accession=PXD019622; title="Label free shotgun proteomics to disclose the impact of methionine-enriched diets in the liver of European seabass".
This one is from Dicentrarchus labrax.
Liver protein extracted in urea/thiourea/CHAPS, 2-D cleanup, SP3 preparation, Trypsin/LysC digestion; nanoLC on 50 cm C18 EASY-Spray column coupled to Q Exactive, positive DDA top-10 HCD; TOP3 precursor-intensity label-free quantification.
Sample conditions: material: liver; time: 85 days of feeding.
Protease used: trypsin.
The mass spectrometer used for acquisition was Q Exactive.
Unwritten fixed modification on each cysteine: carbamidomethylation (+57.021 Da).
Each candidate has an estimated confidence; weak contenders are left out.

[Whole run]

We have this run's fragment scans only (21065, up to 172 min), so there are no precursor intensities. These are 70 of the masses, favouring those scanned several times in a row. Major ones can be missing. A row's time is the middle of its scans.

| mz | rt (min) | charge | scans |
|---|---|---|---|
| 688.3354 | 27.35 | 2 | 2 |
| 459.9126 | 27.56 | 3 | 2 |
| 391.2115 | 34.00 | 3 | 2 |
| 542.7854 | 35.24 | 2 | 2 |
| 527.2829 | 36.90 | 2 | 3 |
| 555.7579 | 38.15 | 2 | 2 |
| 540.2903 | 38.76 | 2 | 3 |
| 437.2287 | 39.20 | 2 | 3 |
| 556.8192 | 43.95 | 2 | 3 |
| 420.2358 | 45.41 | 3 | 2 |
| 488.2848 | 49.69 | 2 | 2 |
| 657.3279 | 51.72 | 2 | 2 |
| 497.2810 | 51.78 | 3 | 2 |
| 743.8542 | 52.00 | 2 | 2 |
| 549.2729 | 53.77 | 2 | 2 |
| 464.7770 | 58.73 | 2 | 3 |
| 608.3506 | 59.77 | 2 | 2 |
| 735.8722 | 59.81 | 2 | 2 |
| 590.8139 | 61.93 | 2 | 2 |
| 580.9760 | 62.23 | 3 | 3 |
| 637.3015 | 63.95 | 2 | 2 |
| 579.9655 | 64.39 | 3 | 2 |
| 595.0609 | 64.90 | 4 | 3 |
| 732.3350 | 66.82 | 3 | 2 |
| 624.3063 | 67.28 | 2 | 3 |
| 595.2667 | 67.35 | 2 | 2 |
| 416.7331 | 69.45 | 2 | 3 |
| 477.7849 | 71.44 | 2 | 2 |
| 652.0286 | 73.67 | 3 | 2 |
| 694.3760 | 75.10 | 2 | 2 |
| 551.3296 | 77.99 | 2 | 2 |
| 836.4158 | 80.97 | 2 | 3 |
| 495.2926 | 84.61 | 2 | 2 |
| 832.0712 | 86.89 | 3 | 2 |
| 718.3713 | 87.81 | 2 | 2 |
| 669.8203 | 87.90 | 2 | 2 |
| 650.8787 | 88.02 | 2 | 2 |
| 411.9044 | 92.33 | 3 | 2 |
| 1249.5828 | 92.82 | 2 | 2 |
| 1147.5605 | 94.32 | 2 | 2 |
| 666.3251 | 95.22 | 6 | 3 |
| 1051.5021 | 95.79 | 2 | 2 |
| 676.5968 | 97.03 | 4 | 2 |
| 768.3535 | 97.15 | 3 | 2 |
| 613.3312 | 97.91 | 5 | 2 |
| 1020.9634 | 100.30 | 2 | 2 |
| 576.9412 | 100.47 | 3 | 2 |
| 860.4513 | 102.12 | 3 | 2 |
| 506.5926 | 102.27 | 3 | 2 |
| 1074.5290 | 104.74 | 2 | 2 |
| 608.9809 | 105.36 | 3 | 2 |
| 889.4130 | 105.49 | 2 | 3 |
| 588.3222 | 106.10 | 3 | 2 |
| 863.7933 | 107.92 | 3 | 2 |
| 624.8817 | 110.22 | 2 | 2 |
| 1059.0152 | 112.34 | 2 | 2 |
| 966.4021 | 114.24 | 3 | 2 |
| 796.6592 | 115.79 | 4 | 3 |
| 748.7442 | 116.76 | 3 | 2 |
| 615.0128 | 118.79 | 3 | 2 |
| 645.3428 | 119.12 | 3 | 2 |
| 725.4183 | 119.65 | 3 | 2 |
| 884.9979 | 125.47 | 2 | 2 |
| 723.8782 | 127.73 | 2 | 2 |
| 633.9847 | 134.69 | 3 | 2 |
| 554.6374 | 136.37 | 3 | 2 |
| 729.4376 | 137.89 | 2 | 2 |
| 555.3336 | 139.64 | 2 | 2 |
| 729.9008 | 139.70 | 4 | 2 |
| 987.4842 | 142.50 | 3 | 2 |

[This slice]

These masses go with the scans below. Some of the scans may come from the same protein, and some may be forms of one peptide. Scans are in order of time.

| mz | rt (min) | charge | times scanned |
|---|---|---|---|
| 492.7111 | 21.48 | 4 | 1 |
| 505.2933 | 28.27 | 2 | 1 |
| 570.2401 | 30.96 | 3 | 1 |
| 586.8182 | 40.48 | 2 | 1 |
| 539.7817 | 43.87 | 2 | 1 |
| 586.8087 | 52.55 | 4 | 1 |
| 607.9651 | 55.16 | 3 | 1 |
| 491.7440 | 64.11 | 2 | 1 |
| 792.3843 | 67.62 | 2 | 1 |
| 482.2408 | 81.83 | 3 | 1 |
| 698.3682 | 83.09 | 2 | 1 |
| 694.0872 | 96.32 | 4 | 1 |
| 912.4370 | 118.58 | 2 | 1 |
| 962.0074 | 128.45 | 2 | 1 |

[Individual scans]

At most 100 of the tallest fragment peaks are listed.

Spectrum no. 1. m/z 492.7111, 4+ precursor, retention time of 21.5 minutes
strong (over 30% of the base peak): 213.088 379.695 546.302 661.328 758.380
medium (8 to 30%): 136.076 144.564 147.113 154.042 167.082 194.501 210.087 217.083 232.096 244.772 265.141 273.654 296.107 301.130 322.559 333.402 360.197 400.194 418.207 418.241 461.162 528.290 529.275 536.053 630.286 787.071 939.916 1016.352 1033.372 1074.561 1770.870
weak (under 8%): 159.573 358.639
Interpreted peaks: y1 at 147.113 | y3 at 418.241 | y4 at 546.302 | y4(2+) at 273.654 | y5 at 661.328 | y6 at 758.380 | y6(2+) at 379.695 | y4-H2O at 528.290 | y4-NH3 at 529.275 | y4-NH3(2+) at 265.141 | DP internal at 213.088 | SE internal at 217.083 | YH internal at 301.130 | DQR internal at 400.194 | CYH internal at 461.162 | Y immonium at 136.076
Best hit: ICYHM[Oxidation]GSETDPDQRDK
Chance of being right: 90%
Alternatives: none close

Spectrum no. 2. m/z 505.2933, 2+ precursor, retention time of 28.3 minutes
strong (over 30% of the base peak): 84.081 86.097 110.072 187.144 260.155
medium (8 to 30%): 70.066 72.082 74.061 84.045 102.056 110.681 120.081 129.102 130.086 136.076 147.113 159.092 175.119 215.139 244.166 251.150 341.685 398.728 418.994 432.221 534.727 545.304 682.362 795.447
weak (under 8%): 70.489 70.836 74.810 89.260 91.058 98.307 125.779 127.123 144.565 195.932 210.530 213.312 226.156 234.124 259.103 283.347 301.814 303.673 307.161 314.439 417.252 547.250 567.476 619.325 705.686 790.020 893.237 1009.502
Interpreted peaks: y1 at 175.119 | y3 at 432.221 | y4 at 545.304 | y5 at 682.362 | y5(2+) at 341.685 | y6 at 795.447 | b2 at 215.139 | a1 at 74.061 | a2 at 187.144 | LH internal at 251.150 | E-H2O immonium at 84.045 | L/I immonium at 86.097 | E immonium at 102.056 | H immonium at 110.072
Best hit: TILHIQER
Chance of being right: 50%
Alternatives: TLLHIQER, probability 50%
The sequence fits with Ile and with Leu.

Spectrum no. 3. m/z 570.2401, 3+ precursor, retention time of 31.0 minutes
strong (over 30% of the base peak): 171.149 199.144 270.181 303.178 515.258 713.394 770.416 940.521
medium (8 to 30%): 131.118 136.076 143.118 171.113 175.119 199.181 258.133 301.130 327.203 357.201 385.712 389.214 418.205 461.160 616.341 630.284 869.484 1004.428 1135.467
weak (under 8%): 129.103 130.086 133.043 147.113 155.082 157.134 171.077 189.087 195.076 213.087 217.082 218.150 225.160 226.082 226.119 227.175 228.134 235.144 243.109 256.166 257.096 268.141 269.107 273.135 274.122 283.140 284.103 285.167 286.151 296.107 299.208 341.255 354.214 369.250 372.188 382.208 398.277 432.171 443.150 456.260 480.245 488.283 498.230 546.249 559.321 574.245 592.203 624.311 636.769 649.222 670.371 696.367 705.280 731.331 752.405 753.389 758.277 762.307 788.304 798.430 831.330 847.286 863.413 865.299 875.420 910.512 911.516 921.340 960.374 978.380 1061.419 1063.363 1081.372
Interpreted peaks: y1 at 175.119 | y2 at 303.178 | y3 at 418.205 | y4 at 515.258 | y4(2+) at 258.133 | y5 at 630.284 | y6 at 731.331 | y9 at 1004.428 | y10 at 1135.467 | y11(2+) at 636.769 | b2 at 274.122 | b4 at 574.245 | b5 at 705.280 | b6 at 762.307 | b8 at 978.380 | y2-H2O at 285.167 | y2-NH3 at 286.151 | y4-NH3 at 498.230 | b7-H2O at 831.330 | b8-H2O at 960.374 | b9-H2O at 1061.419 | a4 at 546.249 | YHM internal at 432.171 | CYH internal at 461.160 | CYHM internal at 592.203 | C(cam) immonium at 133.043 | Y immonium at 136.076
Best hit: ICYHMGSETDPDQR
Chance of being right: 99%
Alternatives: none close
Likely also present: VVAVGPGAVNQK (2+, m/z 569.83): y1 at 147.113 | b2 at 199.144 | b3 at 270.181 | b4 at 369.250 | y3 at 389.214 | y4 at 488.283 | y5 at 559.321 | y6 at 616.341 | y7 at 713.394 | y8 at 770.416 | y9 at 869.484 | y10 at 940.521

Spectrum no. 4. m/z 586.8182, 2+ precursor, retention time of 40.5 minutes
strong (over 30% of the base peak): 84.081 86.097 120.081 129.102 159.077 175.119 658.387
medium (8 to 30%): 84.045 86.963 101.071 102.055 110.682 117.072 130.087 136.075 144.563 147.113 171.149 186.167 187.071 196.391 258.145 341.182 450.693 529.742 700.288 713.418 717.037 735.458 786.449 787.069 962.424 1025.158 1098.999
Interpreted peaks: y1 at 175.119 | y6 at 658.387 | y7 at 786.449 | b2 at 159.077 | b3 at 258.145 | E-H2O immonium at 84.045 | L/I immonium at 86.097 | Q immonium at 101.071 | E immonium at 102.055
Best hit: TGVEQPSSVLR
Chance of being right: 99%
Alternatives: none close

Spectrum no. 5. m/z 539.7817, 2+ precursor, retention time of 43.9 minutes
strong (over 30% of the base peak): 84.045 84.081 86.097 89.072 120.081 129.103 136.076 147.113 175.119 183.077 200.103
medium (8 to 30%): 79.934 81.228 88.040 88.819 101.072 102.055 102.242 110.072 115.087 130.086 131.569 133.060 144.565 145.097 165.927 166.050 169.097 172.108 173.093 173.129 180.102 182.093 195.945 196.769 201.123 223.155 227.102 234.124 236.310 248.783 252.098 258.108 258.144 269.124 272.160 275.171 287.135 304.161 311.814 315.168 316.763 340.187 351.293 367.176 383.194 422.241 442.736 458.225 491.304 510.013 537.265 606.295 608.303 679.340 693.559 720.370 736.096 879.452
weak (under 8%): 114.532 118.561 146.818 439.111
Interpreted peaks: y1 at 147.113 | y2 at 275.171 | y3 at 422.241 | y4 at 537.265 | y5 at 608.303 | y6 at 679.340 | y8 at 879.452 | b2 at 200.103 | b3 at 287.135 | y1-H2O at 129.103 | y1-NH3 at 130.086 | y2-NH3 at 258.144 | b2-H2O at 182.093 | b2-NH3 at 183.077 | b3-H2O at 269.124 | b4-NH3 at 383.194 | a2 at 172.108 | AAD internal at 258.108 | SLA internal at 272.160 | Q-NH3 immonium at 84.045 | K-NH3 immonium at 84.081 | L/I immonium at 86.097 | D immonium at 88.040 | Q immonium at 101.072 | F immonium at 120.081
Best hit: AQSLAADFQK
Chance of being right: 99%
Alternatives: none close

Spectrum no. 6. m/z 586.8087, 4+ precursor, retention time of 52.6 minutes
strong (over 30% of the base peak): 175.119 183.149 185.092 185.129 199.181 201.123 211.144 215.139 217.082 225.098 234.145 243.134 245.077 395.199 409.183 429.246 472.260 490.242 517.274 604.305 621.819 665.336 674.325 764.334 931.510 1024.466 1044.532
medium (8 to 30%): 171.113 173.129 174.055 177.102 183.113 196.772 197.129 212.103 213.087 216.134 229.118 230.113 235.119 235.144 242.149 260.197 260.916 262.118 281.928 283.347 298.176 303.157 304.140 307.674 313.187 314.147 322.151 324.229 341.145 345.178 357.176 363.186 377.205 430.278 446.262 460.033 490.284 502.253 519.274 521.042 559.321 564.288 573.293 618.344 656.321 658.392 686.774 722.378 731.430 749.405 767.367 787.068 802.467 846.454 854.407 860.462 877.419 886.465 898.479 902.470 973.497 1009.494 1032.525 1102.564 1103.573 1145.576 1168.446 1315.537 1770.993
Interpreted peaks: y2 at 234.145 | y3 at 363.186 | y7 at 749.405 | y8 at 886.465 | y9 at 973.497 | y10 at 1044.532 | y11 at 1145.576 | y11(2+) at 573.293 | y12(2+) at 621.819 | y13(2+) at 665.336 | b2 at 185.092 | b3 at 322.151 | b4 at 409.183 | b6(2+) at 303.157 | b8(2+) at 395.199 | b9 at 902.470 | y2-H2O at 216.134 | y3-H2O at 345.178 | y11-H2O(2+) at 564.288 | b3-H2O at 304.140 | b7-H2O at 674.325 | SPL internal at 298.176 | PLL internal at 324.229 | SPTA internal at 357.176
Best hit: SPHSPVSPLLSPTASHSSVIESK
Chance of being right: 99%
Alternatives: none close

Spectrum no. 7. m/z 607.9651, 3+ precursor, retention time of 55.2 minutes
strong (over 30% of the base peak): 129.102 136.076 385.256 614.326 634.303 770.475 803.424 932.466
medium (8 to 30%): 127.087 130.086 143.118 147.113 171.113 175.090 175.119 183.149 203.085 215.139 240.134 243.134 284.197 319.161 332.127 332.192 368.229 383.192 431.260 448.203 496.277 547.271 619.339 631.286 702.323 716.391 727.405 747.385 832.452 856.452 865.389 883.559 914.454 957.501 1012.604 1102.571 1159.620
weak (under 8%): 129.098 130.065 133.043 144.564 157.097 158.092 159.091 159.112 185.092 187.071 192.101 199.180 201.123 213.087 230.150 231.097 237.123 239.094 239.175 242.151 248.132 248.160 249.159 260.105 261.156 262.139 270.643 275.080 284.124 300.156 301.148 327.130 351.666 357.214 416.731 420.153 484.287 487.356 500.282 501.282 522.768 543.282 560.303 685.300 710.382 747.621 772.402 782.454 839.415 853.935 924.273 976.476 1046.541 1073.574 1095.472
Interpreted peaks: y1 at 175.119 | y3 at 385.256 | y4 at 500.282 | y5 at 614.326 | y6 at 727.405 | y7 at 856.452 | y8 at 957.501 | b3 at 357.214 | b5 at 631.286 | b6 at 702.323 | b6(2+) at 351.666 | b7 at 865.389 | b9 at 1095.472 | y1-NH3 at 158.092 | y3-NH3 at 368.229 | y6-NH3 at 710.382 | b2-H2O at 240.134 | b6-NH3 at 685.300 | a2 at 230.150 | NDP internal at 327.130 | C(cam) immonium at 133.043 | Y immonium at 136.076
Best hit: KEVCNAYTELNDPIR
Chance of being right: 99%
Alternatives: none close

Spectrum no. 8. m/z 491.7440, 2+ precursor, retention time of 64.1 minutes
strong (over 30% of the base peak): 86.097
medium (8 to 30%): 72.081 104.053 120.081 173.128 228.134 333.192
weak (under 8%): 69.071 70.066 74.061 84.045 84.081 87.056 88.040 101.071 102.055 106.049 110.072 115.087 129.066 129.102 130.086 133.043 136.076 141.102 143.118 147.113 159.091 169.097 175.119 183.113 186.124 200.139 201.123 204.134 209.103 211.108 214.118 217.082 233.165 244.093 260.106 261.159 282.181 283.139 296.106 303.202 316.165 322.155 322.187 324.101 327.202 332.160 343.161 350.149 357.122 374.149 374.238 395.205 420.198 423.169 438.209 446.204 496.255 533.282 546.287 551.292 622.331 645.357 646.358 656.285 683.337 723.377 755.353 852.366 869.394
Interpreted peaks: y1 at 147.113 | y2 at 333.192 | y3 at 496.255 | y4 at 656.285 | y5 at 755.353 | y6 at 869.394 | b2 at 228.134 | b3 at 327.202 | y1-H2O at 129.102 | y1-NH3 at 130.086 | y2-NH3 at 316.165 | y6-NH3 at 852.366 | b2-NH3 at 211.108 | a2 at 200.139 | NV-CO internal at 186.124 | NV internal at 214.118 | VC internal at 260.106 | CY-CO internal at 296.106 | YW-CO internal at 322.155 | CY internal at 324.101 | YW internal at 350.149 | NVC internal at 374.149 | VCY internal at 423.169 | V immonium at 72.081 | K-NH3 immonium at 84.081 | L/I immonium at 86.097 | N immonium at 87.056 | C(cam) immonium at 133.043 | Y immonium at 136.076 | W immonium at 159.091
Best hit: INVCYWK
Chance of being right: 99%
Alternatives: none close
Likely also present: AHGATIMAAVGDAVGK (3+, m/z 490.26): y2 at 204.134 | b2 at 209.103 | y3 at 303.202 | y4 at 374.238 | b5 at 438.209 | y6 at 546.287 | b6 at 551.292 | y7 at 645.357

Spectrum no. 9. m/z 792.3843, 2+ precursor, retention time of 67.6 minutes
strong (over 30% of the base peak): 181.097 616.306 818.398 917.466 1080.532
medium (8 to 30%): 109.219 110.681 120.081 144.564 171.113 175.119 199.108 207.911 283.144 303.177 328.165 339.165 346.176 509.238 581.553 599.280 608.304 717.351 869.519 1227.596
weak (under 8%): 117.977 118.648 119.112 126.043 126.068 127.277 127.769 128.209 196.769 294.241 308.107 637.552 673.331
Interpreted peaks: y1 at 175.119 | y3 at 303.177 | y6 at 616.306 | y7 at 717.351 | y8 at 818.398 | y9 at 917.466 | y10 at 1080.532 | y11 at 1227.596 | y6-NH3 at 599.280 | b4-H2O at 339.165 | TP-CO internal at 171.113 | TP-H2O internal at 181.097 | TP internal at 199.108 | PTF-H2O internal at 328.165 | PTF internal at 346.176 | PTFY internal at 509.238 | PTFYV internal at 608.304 | F immonium at 120.081
Best hit: GTPTFYVTTPSEGAR
Chance of being right: 90%
Alternatives: none close

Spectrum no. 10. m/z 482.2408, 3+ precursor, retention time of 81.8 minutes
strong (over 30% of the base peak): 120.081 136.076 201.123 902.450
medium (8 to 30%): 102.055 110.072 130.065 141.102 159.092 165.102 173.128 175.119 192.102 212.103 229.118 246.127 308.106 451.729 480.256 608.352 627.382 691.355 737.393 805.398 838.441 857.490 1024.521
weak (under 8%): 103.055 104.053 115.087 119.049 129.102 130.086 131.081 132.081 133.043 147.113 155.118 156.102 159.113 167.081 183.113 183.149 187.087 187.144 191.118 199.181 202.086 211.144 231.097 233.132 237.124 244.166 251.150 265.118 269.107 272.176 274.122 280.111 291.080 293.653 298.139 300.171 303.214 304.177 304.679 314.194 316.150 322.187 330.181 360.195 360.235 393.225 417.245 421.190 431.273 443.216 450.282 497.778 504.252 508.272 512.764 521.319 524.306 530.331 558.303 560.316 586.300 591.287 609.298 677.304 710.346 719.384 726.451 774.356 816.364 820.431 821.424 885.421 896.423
Interpreted peaks: y1 at 147.113 | y2 at 303.214 | y3 at 450.282 | y4 at 521.319 | y5 at 608.352 | y5(2+) at 304.679 | y6 at 737.393 | y7 at 838.441 | y8 at 1024.521 | y8(2+) at 512.764 | b2 at 308.106 | b3 at 421.190 | y1-H2O at 129.102 | y1-NH3 at 130.086 | y6-H2O at 719.384 | y6-H2O(2+) at 360.195 | y7-H2O at 820.431 | y8-NH3(2+) at 504.252 | a2 at 280.111 | E immonium at 102.055 | F immonium at 120.081 | C(cam) immonium at 133.043 | W immonium at 159.092
Best hit: FCIWTESAFRK
Chance of being right: 99%
Alternatives: none close

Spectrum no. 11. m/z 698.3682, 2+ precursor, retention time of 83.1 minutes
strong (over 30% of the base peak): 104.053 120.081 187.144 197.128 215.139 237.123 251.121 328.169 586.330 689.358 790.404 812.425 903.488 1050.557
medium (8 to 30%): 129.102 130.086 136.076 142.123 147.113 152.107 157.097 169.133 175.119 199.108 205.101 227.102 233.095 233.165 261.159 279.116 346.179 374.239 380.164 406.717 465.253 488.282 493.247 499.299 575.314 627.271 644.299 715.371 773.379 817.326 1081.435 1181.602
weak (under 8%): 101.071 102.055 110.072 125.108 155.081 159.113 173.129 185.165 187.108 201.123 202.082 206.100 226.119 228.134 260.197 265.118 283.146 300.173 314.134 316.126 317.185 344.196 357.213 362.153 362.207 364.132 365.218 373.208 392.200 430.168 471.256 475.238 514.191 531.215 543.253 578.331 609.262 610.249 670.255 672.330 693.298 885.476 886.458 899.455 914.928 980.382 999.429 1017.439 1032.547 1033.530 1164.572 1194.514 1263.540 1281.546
Interpreted peaks: y1 at 147.113 | y2 at 260.197 | y3 at 374.239 | y4 at 488.282 | y5 at 575.314 | y6 at 689.358 | y7 at 790.404 | y8 at 903.488 | y9 at 1050.557 | y10 at 1181.602 | b2 at 215.139 | b3 at 346.179 | b4 at 493.247 | y1-H2O at 129.102 | y1-NH3 at 130.086 | y3-NH3 at 357.213 | y4-NH3 at 471.256 | y6-NH3 at 672.330 | y7-NH3 at 773.379 | y8-H2O at 885.476 | y8-NH3 at 886.458 | y9-H2O at 1032.547 | y9-NH3 at 1033.530 | y10-NH3 at 1164.572 | b2-H2O at 197.128 | b3-H2O at 328.169 | b4-H2O at 475.238 | a2 at 187.144 | a4 at 465.253 | NS internal at 202.082 | TM-CO internal at 205.101 | NI internal at 228.134 | TM internal at 233.095 | FL-CO internal at 233.165 | MF-CO internal at 251.121 | FL internal at 261.159 | MF internal at 279.116 | NSN internal at 316.126 | FLT-H2O internal at 344.196 | TMF-H2O internal at 362.153 | FLT internal at 362.207 | TMF internal at 380.164 | MFL internal at 392.200 | NSNN internal at 430.168 | M immonium at 104.053 | F immonium at 120.081
Best hit: LTMFLTNSNNIK
Chance of being right: 99%
Alternatives: none close

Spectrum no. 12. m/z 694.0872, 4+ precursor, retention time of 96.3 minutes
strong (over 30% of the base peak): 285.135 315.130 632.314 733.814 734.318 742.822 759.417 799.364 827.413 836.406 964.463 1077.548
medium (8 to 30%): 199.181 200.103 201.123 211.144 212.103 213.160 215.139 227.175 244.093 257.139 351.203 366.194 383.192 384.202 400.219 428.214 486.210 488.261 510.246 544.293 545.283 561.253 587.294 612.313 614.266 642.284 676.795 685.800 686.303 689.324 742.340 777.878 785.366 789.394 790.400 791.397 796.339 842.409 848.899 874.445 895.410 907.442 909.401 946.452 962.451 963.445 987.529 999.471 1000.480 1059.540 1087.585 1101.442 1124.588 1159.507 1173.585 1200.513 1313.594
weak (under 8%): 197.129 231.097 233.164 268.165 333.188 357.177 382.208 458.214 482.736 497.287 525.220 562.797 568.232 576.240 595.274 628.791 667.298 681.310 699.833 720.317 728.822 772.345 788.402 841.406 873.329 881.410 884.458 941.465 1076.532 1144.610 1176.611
Interpreted peaks: y3 at 351.203 | y4 at 488.261 | y5 at 545.283 | y6 at 632.314 | y8 at 836.406 | y9 at 907.442 | y10 at 964.463 | y10(2+) at 482.736 | y11 at 1077.548 | y12 at 1176.611 | b2 at 285.135 | b3 at 384.202 | b4 at 497.287 | b5 at 612.313 | b6 at 772.345 | b7 at 909.401 | b10(2+) at 642.284 | b11(2+) at 685.800 | b12(2+) at 742.822 | b13(2+) at 799.364 | b14(2+) at 848.899 | y10-H2O at 946.452 | y11-H2O at 1059.540 | b3-H2O at 366.194 | b11-H2O(2+) at 676.795 | b12-H2O(2+) at 733.814 | a2 at 257.139 | a7 at 881.410 | PN internal at 212.103 | VL internal at 213.160 | PNYSN internal at 576.240 | PNYSNI internal at 689.324 | b11(2+) 13C at 686.303 | b12-H2O(2+) 13C at 734.318
Best hit: HFVLDCHPNYSNIVIGAGFSGHGFK
Chance of being right: 99%
Alternatives: none close

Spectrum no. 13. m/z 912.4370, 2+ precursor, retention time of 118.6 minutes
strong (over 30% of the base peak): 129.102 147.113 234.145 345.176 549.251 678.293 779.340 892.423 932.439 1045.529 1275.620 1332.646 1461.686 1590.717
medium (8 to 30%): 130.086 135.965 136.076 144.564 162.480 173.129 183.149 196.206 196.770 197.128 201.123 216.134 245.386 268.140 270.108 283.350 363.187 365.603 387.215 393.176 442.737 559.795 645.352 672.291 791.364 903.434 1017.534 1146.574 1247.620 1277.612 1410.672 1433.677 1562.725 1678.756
Interpreted peaks: y1 at 147.113 | y2 at 234.145 | y3 at 363.187 | y5 at 549.251 | y6 at 678.293 | y7 at 779.340 | y8 at 892.423 | b2 at 268.140 | b5 at 672.291 | b7 at 932.439 | b8 at 1045.529 | b9 at 1146.574 | b10 at 1275.620 | b11 at 1332.646 | b12 at 1461.686 | b13 at 1590.717 | y1-H2O at 129.102 | y1-NH3 at 130.086 | y2-H2O at 216.134 | y3-H2O at 345.176 | a3 at 387.215 | a8 at 1017.534 | a10 at 1247.620 | a13 at 1562.725 | prec-H2O(2+) at 903.434
Best hit: [Gln->pyro-Glu]-QRFPCFLLTEGEESK
Chance of being right: 99%
Alternatives: none close

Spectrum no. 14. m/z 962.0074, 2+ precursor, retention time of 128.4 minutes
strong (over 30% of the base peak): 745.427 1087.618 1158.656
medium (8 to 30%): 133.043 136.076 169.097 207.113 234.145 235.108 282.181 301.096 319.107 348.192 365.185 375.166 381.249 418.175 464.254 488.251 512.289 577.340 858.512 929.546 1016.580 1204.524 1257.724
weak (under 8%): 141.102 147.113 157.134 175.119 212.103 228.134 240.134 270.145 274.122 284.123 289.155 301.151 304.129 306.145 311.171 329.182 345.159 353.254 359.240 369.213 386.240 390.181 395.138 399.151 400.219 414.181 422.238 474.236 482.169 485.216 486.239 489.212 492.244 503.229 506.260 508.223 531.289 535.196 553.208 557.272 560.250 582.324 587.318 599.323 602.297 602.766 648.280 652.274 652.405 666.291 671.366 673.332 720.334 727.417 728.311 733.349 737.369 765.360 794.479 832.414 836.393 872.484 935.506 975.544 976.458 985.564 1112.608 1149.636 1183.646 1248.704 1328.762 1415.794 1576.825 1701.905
Interpreted peaks: y1 at 147.113 | y2 at 234.145 | y3 at 365.185 | y4 at 464.254 | y5 at 577.340 | y7 at 745.427 | y8 at 858.512 | y9 at 929.546 | y10 at 1016.580 | y11 at 1087.618 | y12 at 1158.656 | y13 at 1257.724 | y14 at 1328.762 | y15 at 1415.794 | b2 at 235.108 | b3 at 348.192 | b4 at 508.223 | b6 at 666.291 | b7 at 765.360 | b8 at 836.393 | y7-H2O at 727.417 | b6-H2O at 648.280 | b10-H2O at 976.458 | a2 at 207.113 | a7 at 737.369 | PA-CO internal at 141.102 | PA internal at 169.097 | IC internal at 274.122 | AIP internal at 282.181 | CSA-H2O internal at 301.096 | AASA internal at 301.151 | CSA internal at 319.107 | SAVA internal at 329.182 | AIC internal at 345.159 | SAIP internal at 369.213 | PALV internal at 381.249 | CSAV internal at 418.175 | PALVM internal at 512.289 | PALVMS internal at 599.323 | C(cam) immonium at 133.043 | Y immonium at 136.076
Best hit: YAICSAVAASAIPALVMSK
Chance of being right: 99%
Alternatives: none close

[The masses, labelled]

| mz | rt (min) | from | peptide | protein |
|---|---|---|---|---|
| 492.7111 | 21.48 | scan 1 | ICYHM[Oxidation]GSETDPDQRDK | pipox |
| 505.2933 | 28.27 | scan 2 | TILHIQER (I or L uncertain) | galk1 |
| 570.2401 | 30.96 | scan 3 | ICYHMGSETDPDQR | pipox |
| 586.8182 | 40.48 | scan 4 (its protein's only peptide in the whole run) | TGVEQPSSVLR | C3H1-type domain-containing protein (A0A8C4IE29) (rests on one peptide) |
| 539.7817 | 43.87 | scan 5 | AQSLAADFQK | eea1 |
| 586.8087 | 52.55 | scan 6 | SPHSPVSPLLSPTASHSSVIESK | cobll1b |
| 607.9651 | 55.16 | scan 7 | KEVCNAYTELNDPIR | kars1 |
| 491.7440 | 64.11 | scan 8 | INVCYWK | pipox |
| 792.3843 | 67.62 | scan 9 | GTPTFYVTTPSEGAR | galk1 |
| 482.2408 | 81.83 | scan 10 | FCIWTESAFRK | rpl4 |
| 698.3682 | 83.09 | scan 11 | LTMFLTNSNNIK | kars1 |
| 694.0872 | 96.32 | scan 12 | HFVLDCHPNYSNIVIGAGFSGHGFK | pipox |
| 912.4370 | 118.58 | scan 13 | [Gln->pyro-Glu]-QRFPCFLLTEGEESK | pipox |
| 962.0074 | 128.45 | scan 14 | YAICSAVAASAIPALVMSK | rpl4 |

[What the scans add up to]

- Scans 1, 3, 8, 12 and 13: 5 peptides of Peroxisomal sarcosine oxidase (pipox, A0A8C4E2U3). These scans cover residues 223-229, 240-254, 271-286 and 326-350 of its 388 residues.
- Scans 2 and 9: 2 peptides of Galactokinase (galk1, A0A8P4G563). These scans cover residues 364-371 and 374-388 of its 393 residues.
- Scans 7 and 11: 2 peptides of Lysine--tRNA ligase (kars1, A0A8C4HTZ6). These scans cover residues 502-516 and 563-574 of its 598 residues.
- Scans 10 and 14: 2 peptides of Ribosomal protein L4 (rpl4, A0A8C4DWV1). These scans cover residues 112-130 and 239-249 of its 389 residues.